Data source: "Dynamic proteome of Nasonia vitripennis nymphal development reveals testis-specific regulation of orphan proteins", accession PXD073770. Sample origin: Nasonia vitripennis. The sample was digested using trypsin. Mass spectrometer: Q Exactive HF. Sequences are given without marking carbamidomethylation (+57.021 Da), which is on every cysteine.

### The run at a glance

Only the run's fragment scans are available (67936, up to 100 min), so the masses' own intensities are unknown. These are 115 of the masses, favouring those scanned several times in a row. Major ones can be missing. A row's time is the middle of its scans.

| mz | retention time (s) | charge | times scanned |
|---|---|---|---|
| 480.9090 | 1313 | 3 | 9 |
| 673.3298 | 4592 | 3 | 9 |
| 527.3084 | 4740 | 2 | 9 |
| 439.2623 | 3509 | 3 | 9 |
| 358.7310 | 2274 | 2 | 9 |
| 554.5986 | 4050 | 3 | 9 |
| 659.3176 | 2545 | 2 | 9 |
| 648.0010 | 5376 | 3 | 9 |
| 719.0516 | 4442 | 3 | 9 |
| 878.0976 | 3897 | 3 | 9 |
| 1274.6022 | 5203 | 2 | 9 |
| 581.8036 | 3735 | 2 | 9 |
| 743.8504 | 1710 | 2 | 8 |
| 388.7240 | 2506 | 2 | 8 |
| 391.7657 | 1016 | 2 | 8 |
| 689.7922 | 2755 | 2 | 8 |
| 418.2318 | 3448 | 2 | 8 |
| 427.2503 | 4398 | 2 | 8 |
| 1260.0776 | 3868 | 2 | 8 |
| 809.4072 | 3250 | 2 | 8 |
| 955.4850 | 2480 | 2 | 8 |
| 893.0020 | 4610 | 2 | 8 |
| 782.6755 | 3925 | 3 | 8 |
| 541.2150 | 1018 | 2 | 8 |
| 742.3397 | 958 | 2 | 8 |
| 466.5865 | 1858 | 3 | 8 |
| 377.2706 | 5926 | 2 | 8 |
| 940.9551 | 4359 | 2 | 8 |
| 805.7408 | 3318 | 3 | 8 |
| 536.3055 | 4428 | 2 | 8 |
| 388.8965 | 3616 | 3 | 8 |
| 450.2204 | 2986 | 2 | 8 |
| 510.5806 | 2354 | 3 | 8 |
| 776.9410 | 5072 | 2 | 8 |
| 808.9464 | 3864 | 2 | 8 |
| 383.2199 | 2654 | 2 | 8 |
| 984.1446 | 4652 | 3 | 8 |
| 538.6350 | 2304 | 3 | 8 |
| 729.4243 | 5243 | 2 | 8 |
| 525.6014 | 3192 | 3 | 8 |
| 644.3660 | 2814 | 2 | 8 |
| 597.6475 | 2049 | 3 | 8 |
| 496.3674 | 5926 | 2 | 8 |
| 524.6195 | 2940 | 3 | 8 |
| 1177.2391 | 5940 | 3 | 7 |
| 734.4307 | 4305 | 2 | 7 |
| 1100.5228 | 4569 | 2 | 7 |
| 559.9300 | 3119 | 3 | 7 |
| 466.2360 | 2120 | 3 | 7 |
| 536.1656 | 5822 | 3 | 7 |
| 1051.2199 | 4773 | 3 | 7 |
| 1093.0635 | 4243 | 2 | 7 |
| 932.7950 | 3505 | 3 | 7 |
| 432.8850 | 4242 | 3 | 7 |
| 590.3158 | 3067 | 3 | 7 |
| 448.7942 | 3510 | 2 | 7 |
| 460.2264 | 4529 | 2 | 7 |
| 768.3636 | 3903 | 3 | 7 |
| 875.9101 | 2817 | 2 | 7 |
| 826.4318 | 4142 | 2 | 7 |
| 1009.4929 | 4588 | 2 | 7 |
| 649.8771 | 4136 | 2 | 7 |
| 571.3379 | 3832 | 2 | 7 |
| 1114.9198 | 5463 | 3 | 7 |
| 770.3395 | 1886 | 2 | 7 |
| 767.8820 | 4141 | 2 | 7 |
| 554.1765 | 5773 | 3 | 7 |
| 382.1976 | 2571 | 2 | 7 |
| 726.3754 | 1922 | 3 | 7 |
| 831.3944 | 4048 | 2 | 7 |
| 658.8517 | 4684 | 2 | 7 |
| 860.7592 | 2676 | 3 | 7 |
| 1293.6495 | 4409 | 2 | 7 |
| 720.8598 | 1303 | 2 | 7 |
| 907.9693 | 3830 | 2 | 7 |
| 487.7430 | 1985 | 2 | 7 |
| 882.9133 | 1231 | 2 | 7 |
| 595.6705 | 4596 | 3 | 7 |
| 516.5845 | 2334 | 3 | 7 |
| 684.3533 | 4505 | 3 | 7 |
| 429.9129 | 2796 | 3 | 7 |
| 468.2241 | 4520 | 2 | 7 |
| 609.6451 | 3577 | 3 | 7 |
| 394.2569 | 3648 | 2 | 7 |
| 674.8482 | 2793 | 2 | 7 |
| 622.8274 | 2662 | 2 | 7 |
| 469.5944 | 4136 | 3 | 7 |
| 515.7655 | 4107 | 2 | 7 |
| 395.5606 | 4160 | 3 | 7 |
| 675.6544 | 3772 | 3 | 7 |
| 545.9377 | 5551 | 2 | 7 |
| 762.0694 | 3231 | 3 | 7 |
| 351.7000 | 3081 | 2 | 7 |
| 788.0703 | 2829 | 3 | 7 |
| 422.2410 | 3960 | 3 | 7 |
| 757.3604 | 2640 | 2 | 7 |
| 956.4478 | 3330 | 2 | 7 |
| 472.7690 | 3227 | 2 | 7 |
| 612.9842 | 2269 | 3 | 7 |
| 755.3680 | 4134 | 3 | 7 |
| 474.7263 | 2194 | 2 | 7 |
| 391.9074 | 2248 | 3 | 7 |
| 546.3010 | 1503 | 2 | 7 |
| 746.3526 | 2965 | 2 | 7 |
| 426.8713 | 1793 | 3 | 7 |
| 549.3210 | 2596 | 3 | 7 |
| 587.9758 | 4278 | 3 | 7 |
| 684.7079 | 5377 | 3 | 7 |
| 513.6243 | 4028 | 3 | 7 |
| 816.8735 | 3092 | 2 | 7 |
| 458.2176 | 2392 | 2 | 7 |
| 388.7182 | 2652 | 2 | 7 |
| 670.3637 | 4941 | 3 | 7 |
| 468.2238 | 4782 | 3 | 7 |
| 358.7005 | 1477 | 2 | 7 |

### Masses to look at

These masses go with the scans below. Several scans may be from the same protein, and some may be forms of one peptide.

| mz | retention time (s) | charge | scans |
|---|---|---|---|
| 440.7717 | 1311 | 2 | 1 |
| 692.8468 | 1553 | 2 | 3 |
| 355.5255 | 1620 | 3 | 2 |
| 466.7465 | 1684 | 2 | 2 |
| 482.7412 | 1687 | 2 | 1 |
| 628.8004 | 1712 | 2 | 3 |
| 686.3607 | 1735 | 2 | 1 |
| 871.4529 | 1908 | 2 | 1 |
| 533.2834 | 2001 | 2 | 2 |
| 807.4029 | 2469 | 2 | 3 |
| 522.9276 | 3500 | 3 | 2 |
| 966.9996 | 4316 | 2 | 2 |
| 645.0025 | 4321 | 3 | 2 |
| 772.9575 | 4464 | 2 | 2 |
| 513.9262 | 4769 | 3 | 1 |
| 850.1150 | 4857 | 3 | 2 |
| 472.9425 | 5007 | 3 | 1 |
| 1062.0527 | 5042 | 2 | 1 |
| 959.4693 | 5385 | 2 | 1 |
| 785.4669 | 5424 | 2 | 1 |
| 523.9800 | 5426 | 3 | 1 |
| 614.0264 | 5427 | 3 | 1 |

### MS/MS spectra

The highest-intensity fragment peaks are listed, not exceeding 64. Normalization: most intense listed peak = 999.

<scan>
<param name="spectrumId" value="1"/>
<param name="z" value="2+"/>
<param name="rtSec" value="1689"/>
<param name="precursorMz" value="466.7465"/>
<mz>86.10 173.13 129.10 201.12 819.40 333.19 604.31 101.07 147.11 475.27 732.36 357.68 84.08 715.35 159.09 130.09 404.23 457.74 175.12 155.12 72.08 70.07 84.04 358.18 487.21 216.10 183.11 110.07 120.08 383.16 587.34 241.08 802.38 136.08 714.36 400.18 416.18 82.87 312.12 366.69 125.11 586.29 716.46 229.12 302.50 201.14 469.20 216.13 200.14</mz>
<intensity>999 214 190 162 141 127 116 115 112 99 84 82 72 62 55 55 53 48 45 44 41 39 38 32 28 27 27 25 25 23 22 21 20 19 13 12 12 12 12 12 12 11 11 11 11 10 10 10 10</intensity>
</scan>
Candidate sequences:
1. LSQEAAWK - near certain
Peak identities: 86.10: imm. L/I; 173.13: a2; 129.10: y1-H2O; 201.12: b2; 819.40: y7; 333.19: y2; 604.31: y5; 101.07: imm. Q; 147.11: y1; 475.27: y4; 732.36: y6; 357.68: y6-H2O++; 84.08: imm. K-NH3; 715.35: y6-NH3; 159.09: imm. W; 130.09: y1-NH3; 404.23: y3; 457.74: prec-H2O++; 84.04: imm. E-H2O; 358.18: y6-NH3++; 216.10: int SQ; 183.11: b2-H2O; 802.38: y7-NH3; 714.36: y6-H2O; 400.18: int QEAA; 416.18: int SQEA; 366.69: y6++

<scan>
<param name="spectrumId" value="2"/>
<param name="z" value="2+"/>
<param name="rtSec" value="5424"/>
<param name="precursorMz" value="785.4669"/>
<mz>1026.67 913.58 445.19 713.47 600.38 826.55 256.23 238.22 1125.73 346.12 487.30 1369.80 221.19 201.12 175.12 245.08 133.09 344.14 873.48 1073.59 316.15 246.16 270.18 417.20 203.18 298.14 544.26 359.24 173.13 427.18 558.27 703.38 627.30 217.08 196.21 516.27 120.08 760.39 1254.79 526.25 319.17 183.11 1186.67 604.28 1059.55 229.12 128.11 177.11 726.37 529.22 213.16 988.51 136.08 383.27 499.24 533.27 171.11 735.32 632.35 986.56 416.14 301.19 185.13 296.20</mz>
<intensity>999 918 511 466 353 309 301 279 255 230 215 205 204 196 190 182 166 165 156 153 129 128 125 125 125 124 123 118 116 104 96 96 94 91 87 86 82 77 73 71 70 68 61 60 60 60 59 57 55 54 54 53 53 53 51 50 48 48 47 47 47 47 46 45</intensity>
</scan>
Candidate sequences:
1. VTDEVLSLLLQLAR - near certain
Peak identities: 1026.67: y9; 913.58: y8; 445.19: b4; 713.47: y6; 600.38: y5; 826.55: y7; 1125.73: y10; 346.12: int TDE; 487.30: y4; 1369.80: y12; 201.12: b2; 175.12: y1; 245.08: int DE; 344.14: int DEV; 316.15: b3; 246.16: y2; 417.20: a4; 298.14: b3-H2O; 544.26: b5; 359.24: y3; 173.13: a2; 427.18: b4-H2O; 217.08: int TD; 516.27: a5; 526.25: b5-H2O; 183.11: b2-H2O; 229.12: int EV; 726.37: b7-H2O; 213.16: int VL; 185.13: int LA

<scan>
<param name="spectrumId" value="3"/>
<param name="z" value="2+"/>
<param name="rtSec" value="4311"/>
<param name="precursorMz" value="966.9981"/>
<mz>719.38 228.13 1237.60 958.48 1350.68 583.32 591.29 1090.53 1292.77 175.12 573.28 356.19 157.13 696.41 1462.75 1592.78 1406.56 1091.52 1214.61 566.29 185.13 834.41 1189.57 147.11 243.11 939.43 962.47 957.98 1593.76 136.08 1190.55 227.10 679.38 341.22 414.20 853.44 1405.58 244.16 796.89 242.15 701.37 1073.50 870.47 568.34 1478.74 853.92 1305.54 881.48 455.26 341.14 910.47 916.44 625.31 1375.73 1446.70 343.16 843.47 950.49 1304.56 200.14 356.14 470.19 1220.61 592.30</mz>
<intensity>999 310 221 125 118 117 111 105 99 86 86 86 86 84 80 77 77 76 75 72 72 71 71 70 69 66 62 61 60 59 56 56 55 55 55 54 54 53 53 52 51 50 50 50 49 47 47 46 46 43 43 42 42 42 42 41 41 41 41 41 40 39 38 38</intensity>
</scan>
Candidate sequences:
1. ININQLFQQDPGRFDK - near certain
Peak identities: 719.38: y6; 228.13: b2; 1237.60: y10; 958.48: prec-NH3++; 1350.68: y11; 583.32: b5; 1090.53: y9; 573.28: int PGRFD; 356.19: int INQ; 696.41: b6; 1592.78: y13; 1214.61: b10; 566.29: b5-NH3; 834.41: y7; 147.11: y1; 243.11: int NQ; 962.47: y8; 679.38: b6-NH3; 341.22: b3; 853.44: y14++; 796.89: y13++; 242.15: int QL; 701.37: y6-H2O; 1073.50: y9-NH3; 1478.74: y12; 455.26: b4; 341.14: int QDP; 910.47: y15++; 843.47: b7; 200.14: a2
Another precursor seems to contribute: AINDLTDSYGQEWTYR (2+, m/z 966.44): 175.12: y1; 185.13: b2; 414.20: b4; 625.31: y4; 939.43: y7; 1304.56: y10

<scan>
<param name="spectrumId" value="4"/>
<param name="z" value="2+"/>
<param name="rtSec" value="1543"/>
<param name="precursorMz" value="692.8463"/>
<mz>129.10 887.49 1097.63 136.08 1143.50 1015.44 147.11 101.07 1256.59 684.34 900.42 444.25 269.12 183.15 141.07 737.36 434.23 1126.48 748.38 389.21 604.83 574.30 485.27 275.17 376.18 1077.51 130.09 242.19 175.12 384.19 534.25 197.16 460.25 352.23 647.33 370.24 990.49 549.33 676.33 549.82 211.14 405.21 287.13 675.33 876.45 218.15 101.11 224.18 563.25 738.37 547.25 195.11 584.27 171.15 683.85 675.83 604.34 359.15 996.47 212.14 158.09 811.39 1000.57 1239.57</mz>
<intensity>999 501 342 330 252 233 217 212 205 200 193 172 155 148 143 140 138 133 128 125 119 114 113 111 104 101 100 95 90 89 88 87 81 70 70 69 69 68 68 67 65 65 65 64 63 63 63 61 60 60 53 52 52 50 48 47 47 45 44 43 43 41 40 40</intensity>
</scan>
Candidate sequences:
1. KLQDYYNANGAK - near certain
Peak identities: 129.10: y1-H2O; 136.08: imm. Y; 1143.50: y10; 1015.44: y9; 147.11: y1; 101.07: imm. Q; 1256.59: y11; 684.34: prec-NH3++; 900.42: y8; 737.36: y7; 1126.48: y10-NH3; 389.21: y4; 574.30: y6; 485.27: b4; 275.17: y3; 130.09: y1-NH3; 242.19: b2; 460.25: y5; 352.23: b3-H2O; 370.24: b3; 218.15: y2; 101.11: a1; 224.18: b2-H2O; 563.25: y10-H2O++; 547.25: b9-NH3++; 584.27: b10++; 996.47: b8; 811.39: b6; 1239.57: y11-NH3
Another precursor seems to contribute: GTQPIPLKDGTTR (2+, m/z 692.38): 175.12: y1; 287.13: b3; 384.19: b4; 434.23: y4; 887.49: y8; 1000.57: y9; 1097.63: y10

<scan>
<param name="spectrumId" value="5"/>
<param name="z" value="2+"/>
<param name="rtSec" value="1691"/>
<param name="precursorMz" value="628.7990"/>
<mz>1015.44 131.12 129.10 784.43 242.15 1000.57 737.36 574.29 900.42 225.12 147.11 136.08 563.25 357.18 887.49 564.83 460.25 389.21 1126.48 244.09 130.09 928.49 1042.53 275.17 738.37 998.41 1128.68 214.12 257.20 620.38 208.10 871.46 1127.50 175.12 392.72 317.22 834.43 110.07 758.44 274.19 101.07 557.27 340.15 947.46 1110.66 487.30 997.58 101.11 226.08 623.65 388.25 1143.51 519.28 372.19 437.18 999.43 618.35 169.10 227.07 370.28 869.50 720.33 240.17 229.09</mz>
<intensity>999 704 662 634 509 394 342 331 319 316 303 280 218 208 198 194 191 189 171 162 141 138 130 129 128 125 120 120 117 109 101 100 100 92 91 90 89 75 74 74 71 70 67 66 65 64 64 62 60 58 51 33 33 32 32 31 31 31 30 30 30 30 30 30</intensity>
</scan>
Against scan 4, this peptide measures about 128.09 Da lighter. Recurring here: that scan's y3, y4, y5, y6, y7, y8, y9 and y10. Shifted by that mass: that scan's b3 to 242.15 (b2 here), b4 to 357.18 (b3 here).
Candidate sequences:
1. LQDYYNANGAK - near certain
Peak identities: 1015.44: y9; 129.10: y1-H2O; 242.15: b2; 737.36: y7; 574.29: y6; 900.42: y8; 225.12: b2-NH3; 147.11: y1; 136.08: imm. Y; 563.25: y10-H2O++; 357.18: b3; 460.25: y5; 389.21: y4; 1126.48: y10-NH3; 244.09: int QD; 130.09: y1-NH3; 275.17: y3; 998.41: y9-NH3; 101.07: imm. Q; 557.27: y6-NH3; 340.15: b3-NH3; 101.11: imm. K; 1143.51: y10; 372.19: y4-NH3; 720.33: y7-NH3
Another precursor seems to contribute: VNNGSPAEAAGLR (2+, m/z 628.32): 175.12: y1; 214.12: b2; 487.30: y5; 784.43: y8; 871.46: y9; 928.49: y10; 1042.53: y11

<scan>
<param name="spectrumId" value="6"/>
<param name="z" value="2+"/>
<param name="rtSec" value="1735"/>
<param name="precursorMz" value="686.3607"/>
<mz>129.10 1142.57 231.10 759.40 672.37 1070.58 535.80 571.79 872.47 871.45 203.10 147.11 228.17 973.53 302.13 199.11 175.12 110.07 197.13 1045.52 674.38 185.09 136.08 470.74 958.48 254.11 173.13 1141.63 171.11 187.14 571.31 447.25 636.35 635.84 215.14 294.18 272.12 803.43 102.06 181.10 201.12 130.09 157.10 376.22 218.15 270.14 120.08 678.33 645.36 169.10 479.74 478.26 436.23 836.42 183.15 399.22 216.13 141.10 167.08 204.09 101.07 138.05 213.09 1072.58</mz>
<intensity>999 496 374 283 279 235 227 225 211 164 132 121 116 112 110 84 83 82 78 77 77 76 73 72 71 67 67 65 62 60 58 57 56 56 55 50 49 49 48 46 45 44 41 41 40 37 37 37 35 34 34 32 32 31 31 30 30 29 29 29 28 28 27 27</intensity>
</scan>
Candidate sequences:
1. TEAPTLSPAQTQK - near certain
Peak identities: 129.10: y1-H2O; 231.10: b2; 759.40: y7; 672.37: y6; 1070.58: y10; 535.80: y10++; 203.10: a2; 147.11: y1; 973.53: y9; 302.13: b3; 1141.63: y11; 571.31: y11++; 635.84: y12++; 102.06: imm. E; 130.09: y1-NH3; 376.22: y3; 270.14: int APT; 478.26: y9-H2O++; 399.22: int PTLS; 101.07: imm. Q; 213.09: b2-H2O

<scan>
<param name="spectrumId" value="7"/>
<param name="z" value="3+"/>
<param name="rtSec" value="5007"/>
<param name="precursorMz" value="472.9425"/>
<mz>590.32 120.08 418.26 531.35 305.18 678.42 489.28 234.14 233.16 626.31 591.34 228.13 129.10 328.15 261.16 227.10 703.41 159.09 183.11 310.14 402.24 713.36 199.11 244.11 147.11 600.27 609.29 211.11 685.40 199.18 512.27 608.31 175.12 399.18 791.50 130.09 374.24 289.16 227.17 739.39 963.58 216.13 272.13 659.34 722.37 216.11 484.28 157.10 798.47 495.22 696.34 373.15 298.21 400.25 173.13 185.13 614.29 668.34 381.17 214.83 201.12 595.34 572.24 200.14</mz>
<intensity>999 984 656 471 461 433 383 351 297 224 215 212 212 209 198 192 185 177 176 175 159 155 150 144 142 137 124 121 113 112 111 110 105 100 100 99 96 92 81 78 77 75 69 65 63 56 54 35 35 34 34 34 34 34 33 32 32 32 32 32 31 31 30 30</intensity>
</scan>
Candidate sequences:
1. LNPETALFIIASK - near certain
Peak identities: 120.08: imm. F; 418.26: y4; 531.35: y5; 305.18: y3; 678.42: y6; 234.14: y2; 233.16: int LF-CO; 626.31: b6; 228.13: b2; 129.10: y1-H2O; 328.15: int PET; 261.16: int LF; 227.10: int PE; 310.14: int PET-H2O; 199.11: int PE-CO; 147.11: y1; 609.29: b6-NH3; 211.11: b2-NH3; 199.18: int II-CO; 512.27: int PETAL; 608.31: b6-H2O; 399.18: int PETA; 791.50: y7; 130.09: y1-NH3; 374.24: int LFI; 227.17: int II; 739.39: b7; 963.58: y9; 216.13: y2-H2O; 722.37: b7-NH3; 298.21: int IIA; 400.25: y4-H2O; 185.13: int AL; 201.12: y4-NH3++; 595.34: y11++; 200.14: a2
Another precursor seems to contribute: VGWEQLLTSINR (3+, m/z 472.59): 157.10: b2; 175.12: y1; 289.16: y2; 402.24: y3; 489.28: y4; 590.32: y5; 600.27: b5; 703.41: y6; 713.36: b6

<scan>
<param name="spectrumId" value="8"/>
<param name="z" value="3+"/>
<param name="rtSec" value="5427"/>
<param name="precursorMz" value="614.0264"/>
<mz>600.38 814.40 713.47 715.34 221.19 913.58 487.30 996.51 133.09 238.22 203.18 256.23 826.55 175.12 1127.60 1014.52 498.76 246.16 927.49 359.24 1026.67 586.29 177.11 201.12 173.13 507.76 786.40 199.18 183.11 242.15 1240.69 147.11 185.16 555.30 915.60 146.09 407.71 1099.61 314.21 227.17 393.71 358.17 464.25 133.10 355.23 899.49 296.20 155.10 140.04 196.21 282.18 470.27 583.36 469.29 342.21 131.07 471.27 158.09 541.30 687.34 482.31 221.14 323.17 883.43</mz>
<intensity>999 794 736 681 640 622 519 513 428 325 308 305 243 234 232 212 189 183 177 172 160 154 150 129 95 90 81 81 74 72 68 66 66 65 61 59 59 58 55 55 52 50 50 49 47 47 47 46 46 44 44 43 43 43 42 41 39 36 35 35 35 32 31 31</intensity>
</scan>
Against scan 2, this peptide measures about 270.14 Da heavier. Shared peaks include that scan's y2, y3, y4, y5, y6, y7, y8 and y9. Shifted by that mass: scan 2's b2 to 471.27 (b4 here), b3 to 586.29 (b5 here), b4 to 715.34 (b6 here), b5 to 814.40 (b7 here).
Candidate sequences:
1. NRVTDEVLSLLLQLAR - near certain
Peak identities: 600.38: y5; 814.40: b7; 713.47: y6; 715.34: b6; 913.58: y8; 487.30: y4; 996.51: b9-H2O; 826.55: y7; 175.12: y1; 1127.60: b10; 1014.52: b9; 498.76: b9-H2O++; 246.16: y2; 927.49: b8; 359.24: y3; 1026.67: y9; 586.29: b5; 201.12: int VT; 173.13: int VT-CO; 507.76: b9++; 199.18: int LL-CO; 183.11: int VT-H2O; 242.15: int LQ; 1240.69: b11; 555.30: b10-H2O++; 407.71: b7++; 1099.61: a10; 314.21: int LSL; 227.17: int LL; 464.25: b8++; 355.23: int LLQ; 899.49: a8; 296.20: int LSL-H2O; 470.27: y4-NH3; 583.36: y5-NH3; 469.29: y4-H2O; 342.21: y3-NH3; 471.27: b4; 158.09: y1-NH3; 687.34: a6

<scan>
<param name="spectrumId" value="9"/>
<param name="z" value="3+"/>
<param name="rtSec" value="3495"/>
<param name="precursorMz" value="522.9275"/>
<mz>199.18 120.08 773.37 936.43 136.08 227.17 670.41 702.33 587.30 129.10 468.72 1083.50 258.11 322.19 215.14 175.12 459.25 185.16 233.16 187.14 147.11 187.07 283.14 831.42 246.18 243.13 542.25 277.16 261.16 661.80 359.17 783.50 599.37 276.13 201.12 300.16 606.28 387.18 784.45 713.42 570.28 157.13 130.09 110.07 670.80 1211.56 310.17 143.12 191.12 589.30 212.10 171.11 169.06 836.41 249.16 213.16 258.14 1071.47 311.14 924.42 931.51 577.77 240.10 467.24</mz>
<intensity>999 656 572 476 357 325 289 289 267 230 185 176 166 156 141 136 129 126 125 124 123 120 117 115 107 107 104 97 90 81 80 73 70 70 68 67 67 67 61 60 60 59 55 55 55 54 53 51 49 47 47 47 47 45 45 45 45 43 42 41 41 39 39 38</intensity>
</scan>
Candidate sequences:
1. LLEGAFYADQHFR - near certain
Peak identities: 199.18: a2; 120.08: imm. F; 773.37: y6; 936.43: y7; 136.08: imm. Y; 227.17: b2; 702.33: y5; 587.30: y4; 468.72: y7++; 1083.50: y8; 258.11: int EGA; 322.19: y2; 215.14: int LE-CO; 175.12: y1; 459.25: y3; 187.07: int EG; 283.14: int FY-CO; 243.13: int LE; 542.25: y8++; 661.80: y11-H2O++; 300.16: int LEG; 606.28: y10++; 570.28: y4-NH3; 110.07: imm. H; 670.80: y11++; 1211.56: y10; 169.06: int EG-H2O; 311.14: int FY; 577.77: y9++; 240.10: int EGA-H2O

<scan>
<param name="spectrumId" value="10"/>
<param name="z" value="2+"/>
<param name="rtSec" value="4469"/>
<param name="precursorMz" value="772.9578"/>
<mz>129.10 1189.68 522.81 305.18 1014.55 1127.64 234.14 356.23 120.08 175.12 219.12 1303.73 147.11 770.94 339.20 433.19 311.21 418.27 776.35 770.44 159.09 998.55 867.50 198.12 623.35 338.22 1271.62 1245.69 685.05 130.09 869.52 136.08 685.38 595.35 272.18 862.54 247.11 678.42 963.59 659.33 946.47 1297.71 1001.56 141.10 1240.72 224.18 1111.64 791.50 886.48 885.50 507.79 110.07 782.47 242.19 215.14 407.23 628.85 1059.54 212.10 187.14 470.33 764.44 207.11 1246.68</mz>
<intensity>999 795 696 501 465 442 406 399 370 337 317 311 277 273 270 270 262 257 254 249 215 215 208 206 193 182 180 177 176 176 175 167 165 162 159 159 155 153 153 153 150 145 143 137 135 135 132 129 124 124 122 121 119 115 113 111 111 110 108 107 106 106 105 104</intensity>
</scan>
Compared with scan 7, the neutral mass is about 128.10 Da heavier. Shared peaks include that scan's y1, y2, y3, y4, y6, y7, y9 and y11++. Moved by the same mass: that scan's b2 to 356.23 (b3 here), b7 to 867.50 (b8 here).
Candidate sequences:
1. KLNPETALFIIASK - near certain
Peak identities: 129.10: y1-H2O; 1189.68: y11; 305.18: y3; 1014.55: b9; 1127.64: b10; 234.14: y2; 356.23: b3; 120.08: imm. F; 1303.73: y12; 147.11: y1; 339.20: b3-NH3; 418.27: y4; 867.50: b8; 338.22: b3-H2O; 130.09: y1-NH3; 595.35: y11++; 862.54: y8; 678.42: y6; 963.59: y9; 1240.72: b11; 224.18: b2-H2O; 791.50: y7; 507.79: b9++; 242.19: b2; 212.10: int NP; 764.44: prec-NH3++

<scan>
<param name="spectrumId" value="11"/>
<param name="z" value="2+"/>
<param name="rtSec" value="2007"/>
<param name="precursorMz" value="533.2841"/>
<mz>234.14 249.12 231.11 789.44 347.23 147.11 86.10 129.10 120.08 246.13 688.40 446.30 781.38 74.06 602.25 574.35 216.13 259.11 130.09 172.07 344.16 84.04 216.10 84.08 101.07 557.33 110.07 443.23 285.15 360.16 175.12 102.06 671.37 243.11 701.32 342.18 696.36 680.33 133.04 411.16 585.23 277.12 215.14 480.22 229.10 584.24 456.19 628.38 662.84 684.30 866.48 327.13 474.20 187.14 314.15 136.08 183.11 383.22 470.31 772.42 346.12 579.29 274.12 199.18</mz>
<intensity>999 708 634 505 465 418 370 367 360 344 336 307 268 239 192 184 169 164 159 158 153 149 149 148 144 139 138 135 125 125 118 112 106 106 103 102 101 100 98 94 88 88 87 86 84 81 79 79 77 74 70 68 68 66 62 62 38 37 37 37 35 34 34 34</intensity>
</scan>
Candidate sequences:
1. EFTNQVISK - near certain
Peak identities: 234.14: y2; 249.12: a2; 789.44: y7; 347.23: y3; 147.11: y1; 86.10: imm. L/I; 129.10: y1-H2O; 120.08: imm. F; 688.40: y6; 446.30: y4; 74.06: imm. T; 602.25: b5-H2O; 574.35: y5; 216.13: y2-H2O; 259.11: b2-H2O; 130.09: y1-NH3; 344.16: int TNQ; 84.04: imm. E-H2O; 216.10: int TN; 84.08: imm. K-NH3; 101.07: imm. Q; 557.33: y5-NH3; 443.23: int TNQV; 360.16: b3-H2O; 102.06: a1; 671.37: y6-NH3; 243.11: int NQ; 701.32: b6-H2O; 342.18: int NQV; 277.12: b2; 215.14: y4-NH3++; 474.20: b4-H2O; 772.42: y7-NH3
Another precursor seems to contribute: NGITTVSMSR (2+, m/z 533.27): 172.07: b2; 175.12: y1; 285.15: b3; 480.22: y4; 579.29: y5; 680.33: y6; 781.38: y7

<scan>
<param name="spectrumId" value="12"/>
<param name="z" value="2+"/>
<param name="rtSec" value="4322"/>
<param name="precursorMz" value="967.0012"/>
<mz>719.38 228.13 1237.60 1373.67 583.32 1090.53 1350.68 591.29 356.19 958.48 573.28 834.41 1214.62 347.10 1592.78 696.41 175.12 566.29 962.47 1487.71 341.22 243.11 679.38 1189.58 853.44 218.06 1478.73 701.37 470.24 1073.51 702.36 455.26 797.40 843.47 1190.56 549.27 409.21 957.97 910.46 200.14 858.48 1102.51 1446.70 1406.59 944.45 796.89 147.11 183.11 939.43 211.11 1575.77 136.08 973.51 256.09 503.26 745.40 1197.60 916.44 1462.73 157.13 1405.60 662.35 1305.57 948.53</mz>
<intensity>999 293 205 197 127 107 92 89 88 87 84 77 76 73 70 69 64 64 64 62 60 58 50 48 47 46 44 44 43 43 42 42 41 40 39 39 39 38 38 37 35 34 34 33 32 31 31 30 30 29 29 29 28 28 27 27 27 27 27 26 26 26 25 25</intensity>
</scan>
The same precursor as scan 3 and at about the same time. Shared peaks include scan 3's y9, y10, y11, y12, y13, y13++, y14++ and y15++.
Candidate sequences:
1. ININQLFQQDPGRFDK - near certain
Peak identities: 719.38: y6; 228.13: b2; 1237.60: y10; 583.32: b5; 1090.53: y9; 1350.68: y11; 356.19: int INQ; 958.48: prec-NH3++; 573.28: int PGRFD; 834.41: y7; 1214.62: b10; 1592.78: y13; 696.41: b6; 566.29: b5-NH3; 962.47: y8; 341.22: b3; 243.11: int NQ; 679.38: b6-NH3; 853.44: y14++; 1478.73: y12; 701.37: y6-H2O; 470.24: int NINQ; 1073.51: y9-NH3; 455.26: b4; 797.40: y13++ M+1; 843.47: b7; 409.21: y3; 910.46: y15++; 200.14: a2; 796.89: y13++; 147.11: y1; 211.11: b2-NH3; 503.26: int NQLF; 1197.60: b10-NH3

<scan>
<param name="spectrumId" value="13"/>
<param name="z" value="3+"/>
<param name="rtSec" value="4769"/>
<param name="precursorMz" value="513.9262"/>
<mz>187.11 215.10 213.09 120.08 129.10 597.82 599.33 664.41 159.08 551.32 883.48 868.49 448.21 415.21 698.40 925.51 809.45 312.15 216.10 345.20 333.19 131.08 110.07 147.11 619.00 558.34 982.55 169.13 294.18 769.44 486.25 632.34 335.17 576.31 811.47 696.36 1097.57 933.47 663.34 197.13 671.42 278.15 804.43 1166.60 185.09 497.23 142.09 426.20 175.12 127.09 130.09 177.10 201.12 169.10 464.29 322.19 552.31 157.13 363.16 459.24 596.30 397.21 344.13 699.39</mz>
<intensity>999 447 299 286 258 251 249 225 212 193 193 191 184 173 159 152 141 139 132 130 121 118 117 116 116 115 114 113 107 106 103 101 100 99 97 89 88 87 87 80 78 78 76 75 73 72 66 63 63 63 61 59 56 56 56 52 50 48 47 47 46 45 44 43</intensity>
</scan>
Candidate sequences:
1. DVMPDVNAVLAHMK - near certain
Peak identities: 187.11: a2; 215.10: b2; 129.10: y1-H2O; 597.82: y11++; 599.33: y5; 883.48: y8; 415.21: y3; 698.40: y6; 312.15: int PDV; 110.07: imm. H; 147.11: y1; 982.55: y9; 769.44: y7; 486.25: y4; 1097.57: y10; 663.34: y12++; 278.15: y2; 497.23: int PDVNA; 426.20: int PDVN; 130.09: y1-NH3; 322.19: int LAH; 596.30: int PDVNAV; 344.13: int MPD

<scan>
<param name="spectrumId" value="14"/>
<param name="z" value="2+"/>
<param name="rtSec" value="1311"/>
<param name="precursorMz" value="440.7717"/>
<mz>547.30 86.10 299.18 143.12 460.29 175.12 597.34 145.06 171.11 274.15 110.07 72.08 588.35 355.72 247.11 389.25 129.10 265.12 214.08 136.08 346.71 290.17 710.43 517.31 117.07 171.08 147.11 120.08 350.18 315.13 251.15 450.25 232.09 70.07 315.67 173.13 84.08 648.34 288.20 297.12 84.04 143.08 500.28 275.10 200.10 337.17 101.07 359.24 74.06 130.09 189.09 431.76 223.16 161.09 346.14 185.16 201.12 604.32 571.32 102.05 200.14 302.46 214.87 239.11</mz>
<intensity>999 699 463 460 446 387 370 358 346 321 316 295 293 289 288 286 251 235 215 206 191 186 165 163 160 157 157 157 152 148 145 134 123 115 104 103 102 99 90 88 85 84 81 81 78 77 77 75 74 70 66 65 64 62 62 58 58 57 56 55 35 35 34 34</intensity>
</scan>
Candidate sequences:
1. AVLHTALR - near certain
Peak identities: 86.10: imm. L/I; 299.18: y5++; 143.12: a2; 460.29: y4; 175.12: y1; 597.34: y5; 171.11: b2; 110.07: imm. H; 72.08: imm. V; 355.72: y6++; 346.71: y6-H2O++; 290.17: y5-H2O++; 710.43: y6; 251.15: int LH; 288.20: y2; 359.24: y3; 74.06: imm. T; 431.76: prec-H2O++; 223.16: int LH-CO; 239.11: int HT

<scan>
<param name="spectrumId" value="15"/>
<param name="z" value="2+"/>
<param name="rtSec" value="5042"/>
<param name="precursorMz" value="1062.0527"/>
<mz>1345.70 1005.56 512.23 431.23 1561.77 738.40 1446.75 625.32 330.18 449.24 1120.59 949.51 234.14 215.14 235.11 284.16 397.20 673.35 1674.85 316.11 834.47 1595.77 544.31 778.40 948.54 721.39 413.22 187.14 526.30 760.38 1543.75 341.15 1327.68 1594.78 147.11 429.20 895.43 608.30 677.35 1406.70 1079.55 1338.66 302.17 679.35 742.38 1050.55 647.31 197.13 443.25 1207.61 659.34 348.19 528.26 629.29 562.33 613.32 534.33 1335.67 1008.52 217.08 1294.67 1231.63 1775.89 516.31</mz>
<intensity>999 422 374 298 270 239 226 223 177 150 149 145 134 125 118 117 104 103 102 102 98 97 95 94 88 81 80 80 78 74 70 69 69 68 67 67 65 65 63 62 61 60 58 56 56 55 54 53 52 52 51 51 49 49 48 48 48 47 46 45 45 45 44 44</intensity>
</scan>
Candidate sequences:
1. FSLTLDTPQDGPILIDYSK - near certain
Peak identities: 1345.70: y12; 1005.56: y9; 512.23: y4; 431.23: b4-H2O; 1561.77: y14; 738.40: y6; 1446.75: y13; 625.32: y5; 449.24: b4; 1120.59: y10; 234.14: y2; 215.14: int LT; 235.11: b2; 284.16: int SLT-H2O; 673.35: y12++; 1674.85: y15; 544.31: b5-H2O; 778.40: b7; 948.54: y8; 187.14: int LT-CO; 760.38: b7-H2O; 1543.75: y14-H2O; 341.15: int PQD; 1327.68: y12-H2O; 147.11: y1; 608.30: int PQDGPI; 677.35: b6; 302.17: int SLT; 197.13: int LT-H2O; 659.34: b6-H2O; 348.19: b3; 562.33: b5; 534.33: a5; 1231.63: y11-NH3; 1775.89: y16

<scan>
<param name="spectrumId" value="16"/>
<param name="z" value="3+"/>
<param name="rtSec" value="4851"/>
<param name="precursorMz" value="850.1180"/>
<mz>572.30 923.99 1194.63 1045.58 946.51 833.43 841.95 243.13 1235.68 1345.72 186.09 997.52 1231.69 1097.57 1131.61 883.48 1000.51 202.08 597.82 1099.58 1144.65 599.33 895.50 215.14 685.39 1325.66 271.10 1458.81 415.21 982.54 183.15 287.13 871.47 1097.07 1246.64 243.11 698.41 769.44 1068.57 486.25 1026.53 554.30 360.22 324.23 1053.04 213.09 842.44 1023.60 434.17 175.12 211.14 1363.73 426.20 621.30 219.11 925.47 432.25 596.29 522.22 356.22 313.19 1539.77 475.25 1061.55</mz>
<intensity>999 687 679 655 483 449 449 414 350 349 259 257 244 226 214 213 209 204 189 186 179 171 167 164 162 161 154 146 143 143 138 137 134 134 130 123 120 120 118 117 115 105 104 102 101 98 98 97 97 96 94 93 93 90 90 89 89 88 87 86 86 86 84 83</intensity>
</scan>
Compared with scan 13, this peptide measures about 1008.58 Da heavier. Shared peaks include that scan's y4, y5, y6, y7, y8, y9, y10 and y11++.
Candidate sequences:
1. ANTPILVDGKDVMPDVNAVLAHMK - near certain
Peak identities: 1194.63: y11; 833.43: b16++; 186.09: b2; 1097.57: y10; 1131.61: y21++; 883.48: y8; 597.82: y11++; 599.33: y5; 1325.66: y12; 415.21: y3; 982.54: y9; 287.13: b3; 698.41: y6; 769.44: y7; 486.25: y4; 1026.53: y19++; 554.30: b11-NH3++; 324.23: int PIL; 426.20: int PDVN; 1539.77: y14

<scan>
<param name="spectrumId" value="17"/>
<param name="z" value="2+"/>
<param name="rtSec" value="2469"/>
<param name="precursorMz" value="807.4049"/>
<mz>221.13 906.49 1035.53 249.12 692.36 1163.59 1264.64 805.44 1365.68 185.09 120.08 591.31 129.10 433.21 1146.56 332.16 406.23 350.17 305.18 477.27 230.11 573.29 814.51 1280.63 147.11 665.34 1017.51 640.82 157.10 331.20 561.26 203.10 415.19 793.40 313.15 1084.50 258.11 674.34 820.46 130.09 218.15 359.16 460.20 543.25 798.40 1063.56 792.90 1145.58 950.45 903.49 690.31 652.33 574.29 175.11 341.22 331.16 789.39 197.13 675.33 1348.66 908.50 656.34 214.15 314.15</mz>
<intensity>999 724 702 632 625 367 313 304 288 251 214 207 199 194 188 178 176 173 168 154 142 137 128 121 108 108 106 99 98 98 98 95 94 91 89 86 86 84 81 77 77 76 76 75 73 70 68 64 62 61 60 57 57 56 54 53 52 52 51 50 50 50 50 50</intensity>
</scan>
Candidate sequences:
1. TFTTQETITNATSAK - near certain
Peak identities: 221.13: a2; 906.49: y9; 1035.53: y10; 249.12: b2; 692.36: y7; 1163.59: y11; 1264.64: y12; 805.44: y8; 1365.68: y13; 185.09: int TT-H2O; 120.08: imm. F; 591.31: y6; 129.10: y1-H2O; 433.21: b4-H2O; 1146.56: y11-NH3; 332.16: b3-H2O; 406.23: y4; 350.17: b3; 305.18: y3; 477.27: y5; 230.11: int TQ; 573.29: y6-H2O; 147.11: y1; 1017.51: y10-H2O; 561.26: b5-H2O; 203.10: int TT; 313.15: int TTQ-H2O; 258.11: int QE; 674.34: y7-H2O; 130.09: y1-NH3; 218.15: y2; 359.16: int TQE; 460.20: int TTQE; 798.40: prec-H2O++; 1145.58: y11-H2O; 690.31: b6-H2O; 574.29: y6-NH3; 175.11: int TT-CO; 331.16: int TTQ; 675.33: y7-NH3; 1348.66: y13-NH3

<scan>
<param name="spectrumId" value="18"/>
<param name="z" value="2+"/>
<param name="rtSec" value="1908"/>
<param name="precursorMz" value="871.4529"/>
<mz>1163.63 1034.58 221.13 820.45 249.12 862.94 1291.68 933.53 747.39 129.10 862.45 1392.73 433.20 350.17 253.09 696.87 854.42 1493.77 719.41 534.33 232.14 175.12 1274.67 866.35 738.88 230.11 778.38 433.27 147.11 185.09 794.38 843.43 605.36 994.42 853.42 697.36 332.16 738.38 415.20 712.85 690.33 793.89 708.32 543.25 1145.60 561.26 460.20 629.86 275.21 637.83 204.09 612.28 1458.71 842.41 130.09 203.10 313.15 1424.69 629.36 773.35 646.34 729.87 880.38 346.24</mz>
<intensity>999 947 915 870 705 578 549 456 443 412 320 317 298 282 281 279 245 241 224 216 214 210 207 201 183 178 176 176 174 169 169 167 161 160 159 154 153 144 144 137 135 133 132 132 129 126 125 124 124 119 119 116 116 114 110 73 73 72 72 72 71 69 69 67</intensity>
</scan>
Against scan 17, this peptide measures about 128.10 Da heavier. Recurring here: that scan's b2, b3 and y1. Shifted by that mass: that scan's y2 to 346.24 (y3 here), y3 to 433.27 (y4 here), y4 to 534.33 (y5 here), y5 to 605.36 (y6 here), y6 to 719.41 (y7 here).
Candidate sequences:
1. TFTTQETITNATSAKK - near certain
Peak identities: 1163.63: y11; 1034.58: y10; 221.13: a2; 820.45: y8; 249.12: b2; 862.94: prec-NH3++; 1291.68: y12; 933.53: y9; 747.39: y14++; 129.10: y1-H2O; 862.45: prec-H2O++; 1392.73: y13; 433.20: b4-H2O; 350.17: b3; 696.87: y13++; 1493.77: y14; 719.41: y7; 534.33: y5; 1274.67: y12-NH3; 738.88: y14-NH3++; 230.11: int TQ; 433.27: y4; 147.11: y1; 185.09: int TT-H2O; 605.36: y6; 332.16: b3-H2O; 738.38: y14-H2O++; 708.32: b6; 1145.60: y11-H2O; 561.26: b5-H2O; 460.20: int TTQE; 275.21: y2; 637.83: y12-NH3++; 130.09: y1-NH3; 203.10: int TT; 646.34: y12++; 346.24: y3

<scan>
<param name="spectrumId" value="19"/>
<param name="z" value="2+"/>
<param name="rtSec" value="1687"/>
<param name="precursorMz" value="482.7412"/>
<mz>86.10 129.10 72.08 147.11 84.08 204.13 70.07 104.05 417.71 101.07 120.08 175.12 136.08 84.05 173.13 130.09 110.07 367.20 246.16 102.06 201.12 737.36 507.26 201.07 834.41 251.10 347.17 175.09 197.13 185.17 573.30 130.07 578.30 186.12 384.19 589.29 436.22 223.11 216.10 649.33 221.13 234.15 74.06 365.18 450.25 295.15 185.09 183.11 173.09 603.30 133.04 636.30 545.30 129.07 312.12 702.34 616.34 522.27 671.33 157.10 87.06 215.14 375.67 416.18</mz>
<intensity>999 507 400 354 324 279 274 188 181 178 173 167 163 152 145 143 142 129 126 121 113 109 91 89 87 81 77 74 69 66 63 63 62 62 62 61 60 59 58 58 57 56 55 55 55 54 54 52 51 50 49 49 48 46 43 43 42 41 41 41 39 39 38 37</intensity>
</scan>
Compared with scan 1, this peptide measures about 31.99 Da heavier. The peaks in common include scan 1's b2 and y1. Shifted by that mass: scan 1's y2 to 365.18, y3 to 436.22, y4 to 507.26, y5 to 636.30.
Candidate sequences:
1. LSQEAAW(diox)K - likely
Peak identities: 86.10: imm. L/I; 129.10: y1-H2O; 147.11: y1; 84.08: imm. K-NH3; 101.07: imm. Q; 84.05: imm. E-H2O; 173.13: a2; 130.09: y1-NH3; 102.06: imm. E; 201.12: b2; 507.26: y4; 347.17: y2-H2O; 436.22: y3; 365.18: y2; 183.11: b2-H2O; 636.30: y5; 416.18: int SQEA

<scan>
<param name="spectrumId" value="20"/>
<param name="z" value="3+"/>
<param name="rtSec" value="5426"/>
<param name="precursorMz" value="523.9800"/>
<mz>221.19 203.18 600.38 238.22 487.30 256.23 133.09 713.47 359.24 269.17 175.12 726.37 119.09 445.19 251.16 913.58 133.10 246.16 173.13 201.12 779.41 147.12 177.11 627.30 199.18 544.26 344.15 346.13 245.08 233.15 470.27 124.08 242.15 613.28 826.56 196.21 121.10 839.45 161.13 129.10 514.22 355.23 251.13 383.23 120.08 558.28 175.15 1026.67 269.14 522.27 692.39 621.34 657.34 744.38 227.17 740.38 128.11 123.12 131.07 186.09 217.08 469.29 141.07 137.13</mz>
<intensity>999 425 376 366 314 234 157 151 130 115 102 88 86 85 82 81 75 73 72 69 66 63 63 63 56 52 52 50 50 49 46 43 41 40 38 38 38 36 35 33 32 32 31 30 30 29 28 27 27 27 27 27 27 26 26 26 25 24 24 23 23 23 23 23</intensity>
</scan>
The same neutral mass as scan 2, at another charge and at about the same time. Shared peaks include that scan's y2, y3, y4, y5, y6, y7, y8 and y9.
Candidate sequences:
1. VTDEVLSLLLQLAR - near certain
Peak identities: 600.38: y5; 487.30: y4; 713.47: y6; 359.24: y3; 175.12: y1; 726.37: b7-H2O; 445.19: b4; 913.58: y8; 246.16: y2; 173.13: a2; 201.12: b2; 544.26: b5; 344.15: int DEV; 346.13: int TDE; 470.27: y4-NH3; 826.56: y7; 839.45: b8-H2O; 355.23: int LLQ; 1026.67: y9; 657.34: b6; 744.38: b7; 469.29: y4-H2O

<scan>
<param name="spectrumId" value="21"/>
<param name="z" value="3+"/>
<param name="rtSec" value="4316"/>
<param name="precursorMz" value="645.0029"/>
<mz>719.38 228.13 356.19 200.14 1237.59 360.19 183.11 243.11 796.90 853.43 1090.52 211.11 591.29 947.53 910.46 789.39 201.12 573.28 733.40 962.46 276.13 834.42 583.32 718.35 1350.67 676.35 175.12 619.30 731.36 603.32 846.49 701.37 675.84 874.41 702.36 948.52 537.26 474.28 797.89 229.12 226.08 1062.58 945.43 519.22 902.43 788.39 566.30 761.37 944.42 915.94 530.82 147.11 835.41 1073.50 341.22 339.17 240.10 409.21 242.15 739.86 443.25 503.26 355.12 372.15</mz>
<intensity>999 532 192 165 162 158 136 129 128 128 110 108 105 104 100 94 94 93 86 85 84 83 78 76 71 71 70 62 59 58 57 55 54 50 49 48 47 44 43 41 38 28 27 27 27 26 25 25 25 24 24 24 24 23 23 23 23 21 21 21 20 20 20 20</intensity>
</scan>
The same neutral mass as scan 12, at another charge and at about the same time. The peaks in common include that scan's y7, y8, y9, y10, y11, y13++, y14++ and y15++.
Candidate sequences:
1. ININQLFQQDPGRFDK - near certain
Peak identities: 719.38: y6; 228.13: b2; 356.19: int INQ; 200.14: a2; 1237.59: y10; 360.19: y6++; 243.11: int NQ; 796.90: y13++; 853.43: y14++; 1090.52: y9; 211.11: b2-NH3; 910.46: y15++; 573.28: int PGRFD; 962.46: y8; 276.13: int FQ; 834.42: y7; 583.32: b5; 1350.67: y11; 676.35: y11++ M+1; 619.30: y10++; 731.36: y12-NH3++; 701.37: y6-H2O; 675.84: y11++; 702.36: y6-NH3; 537.26: y9-NH3++; 945.43: y8-NH3; 519.22: int FQQD; 788.39: y13-NH3++; 566.30: b5-NH3; 147.11: y1; 1073.50: y9-NH3; 341.22: b3; 409.21: y3; 242.15: int QL; 739.86: y12++; 503.26: int NQLF; 372.15: int QQD

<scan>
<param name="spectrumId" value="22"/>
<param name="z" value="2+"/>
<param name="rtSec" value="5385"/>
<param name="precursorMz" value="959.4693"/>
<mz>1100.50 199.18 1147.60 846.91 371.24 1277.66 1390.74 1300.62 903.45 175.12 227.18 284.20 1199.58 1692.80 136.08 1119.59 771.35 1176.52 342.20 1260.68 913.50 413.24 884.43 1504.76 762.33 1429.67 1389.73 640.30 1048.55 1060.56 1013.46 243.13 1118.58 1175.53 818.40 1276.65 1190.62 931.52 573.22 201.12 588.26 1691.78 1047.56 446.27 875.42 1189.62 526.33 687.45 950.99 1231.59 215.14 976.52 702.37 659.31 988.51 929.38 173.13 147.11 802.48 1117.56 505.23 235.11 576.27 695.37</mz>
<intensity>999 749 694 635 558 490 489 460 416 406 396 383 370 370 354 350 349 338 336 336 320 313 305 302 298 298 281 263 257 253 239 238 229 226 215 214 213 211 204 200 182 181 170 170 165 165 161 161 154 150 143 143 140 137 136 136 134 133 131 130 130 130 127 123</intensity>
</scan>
Candidate sequences:
1. ILDFETVSEIMSSGFSR - near certain
Peak identities: 1100.50: y10; 199.18: a2; 1147.60: b10; 1300.62: y12; 175.12: y1; 227.18: b2; 1199.58: y11; 771.35: y7; 342.20: b3; 884.43: y8; 1429.67: y13; 640.30: y6; 505.23: int LDFE
Another precursor seems to contribute: GLIEIISAAAEYEAIPVR (2+, m/z 958.03): 284.20: b3; 371.24: y3; 413.24: b4; 526.33: b5; 976.52: y8; 1189.62: y11; 1276.65: y12

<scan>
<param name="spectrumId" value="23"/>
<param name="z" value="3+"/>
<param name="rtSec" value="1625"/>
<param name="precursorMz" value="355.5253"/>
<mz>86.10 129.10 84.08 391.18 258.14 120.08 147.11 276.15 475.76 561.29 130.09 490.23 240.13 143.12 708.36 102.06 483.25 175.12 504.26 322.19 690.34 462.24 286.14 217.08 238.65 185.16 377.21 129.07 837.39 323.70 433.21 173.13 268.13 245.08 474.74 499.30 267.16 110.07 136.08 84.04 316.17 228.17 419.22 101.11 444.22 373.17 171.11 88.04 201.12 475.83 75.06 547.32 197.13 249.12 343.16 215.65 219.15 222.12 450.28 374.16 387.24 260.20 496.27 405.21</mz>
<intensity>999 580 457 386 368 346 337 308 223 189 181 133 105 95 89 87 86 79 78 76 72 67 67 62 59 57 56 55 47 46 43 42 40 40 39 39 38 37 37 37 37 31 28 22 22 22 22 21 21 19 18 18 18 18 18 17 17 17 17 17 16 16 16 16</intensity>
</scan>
Candidate sequences:
1. VKEFGIDEK - near certain
Peak identities: 86.10: imm. L/I; 129.10: y1-H2O; 84.08: imm. K-NH3; 391.18: y3; 258.14: y2-H2O; 120.08: imm. F; 147.11: y1; 276.15: y2; 561.29: b5; 130.09: y1-NH3; 143.12: int GI-CO; 708.36: y6; 102.06: imm. E; 483.25: y8++; 504.26: y4; 690.34: y6-H2O; 286.14: int GID; 217.08: int DE-CO; 837.39: y7; 433.21: int FGID; 245.08: int DE; 474.74: y8-NH3++; 84.04: imm. E-H2O; 228.17: b2; 101.11: imm. K; 373.17: y3-H2O; 171.11: int GI; 88.04: imm. D; 374.16: y3-NH3; 405.21: int KEF

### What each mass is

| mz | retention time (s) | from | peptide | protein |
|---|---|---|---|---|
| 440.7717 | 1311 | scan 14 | AVLHTALR | Glucose-6-phosphate isomerase (A0A7M6UW58) |
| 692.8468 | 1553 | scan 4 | KLQDYYNANGAK | Glucose-6-phosphate isomerase (A0A7M6UW58) |
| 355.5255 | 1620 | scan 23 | VKEFGIDEK | Glucose-6-phosphate isomerase (A0A7M6UW58) |
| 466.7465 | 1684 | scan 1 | LSQEAAWK | Glucose-6-phosphate isomerase (A0A7M6UW58) |
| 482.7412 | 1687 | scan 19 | LSQEAAW(diox)K (uncertain) | Glucose-6-phosphate isomerase (A0A7M6UW58), if the peptide is right |
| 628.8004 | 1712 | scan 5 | LQDYYNANGAK | Glucose-6-phosphate isomerase (A0A7M6UW58) |
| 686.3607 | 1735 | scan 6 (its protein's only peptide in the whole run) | TEAPTLSPAQTQK | Luc7-like protein 3 (A0A7M7H9W6) (rests on one peptide) |
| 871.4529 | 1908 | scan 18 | TFTTQETITNATSAKK | Glucose-6-phosphate isomerase (A0A7M6UW58) |
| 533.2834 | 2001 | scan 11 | EFTNQVISK | Glucose-6-phosphate isomerase (A0A7M6UW58) |
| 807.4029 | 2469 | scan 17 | TFTTQETITNATSAK | Glucose-6-phosphate isomerase (A0A7M6UW58) |
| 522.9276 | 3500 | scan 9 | LLEGAFYADQHFR | Glucose-6-phosphate isomerase (A0A7M6UW58) |
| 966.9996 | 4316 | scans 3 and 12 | ININQLFQQDPGRFDK | Glucose-6-phosphate isomerase (A0A7M6UW58) |
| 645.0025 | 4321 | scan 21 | ININQLFQQDPGRFDK | Glucose-6-phosphate isomerase (A0A7M6UW58) |
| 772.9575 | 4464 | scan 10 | KLNPETALFIIASK | Glucose-6-phosphate isomerase (A0A7M6UW58) |
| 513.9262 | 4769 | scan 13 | DVMPDVNAVLAHMK | Glucose-6-phosphate isomerase (A0A7M6UW58) |
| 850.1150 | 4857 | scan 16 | ANTPILVDGKDVMPDVNAVLAHMK | Glucose-6-phosphate isomerase (A0A7M6UW58) |
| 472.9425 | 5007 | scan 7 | LNPETALFIIASK | Glucose-6-phosphate isomerase (A0A7M6UW58) |
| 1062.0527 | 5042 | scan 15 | FSLTLDTPQDGPILIDYSK | Glucose-6-phosphate isomerase (A0A7M6UW58) |
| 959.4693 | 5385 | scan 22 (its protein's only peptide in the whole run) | ILDFETVSEIMSSGFSR | Metal transporter CNNM2 (A0A7M7G6T4) (rests on one peptide) |
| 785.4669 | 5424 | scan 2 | VTDEVLSLLLQLAR | Glucose-6-phosphate isomerase (A0A7M6UW58) |
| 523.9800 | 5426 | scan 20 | VTDEVLSLLLQLAR | Glucose-6-phosphate isomerase (A0A7M6UW58) |
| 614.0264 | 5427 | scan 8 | NRVTDEVLSLLLQLAR | Glucose-6-phosphate isomerase (A0A7M6UW58) |

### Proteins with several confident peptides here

- Scans 1, 2, 3, 4, 5, 7, 8, 9, 10, 11, 12, 13, 14, 15, 16, 17, 18, 20, 21 and 23: 17 peptides of Glucose-6-phosphate isomerase (100115189, A0A7M6UW58). These scans cover residues 7-77, 101-108, 111-143, 201-230, 256-264 and 299-311 of its 557 residues. Scan 19 may belong here too.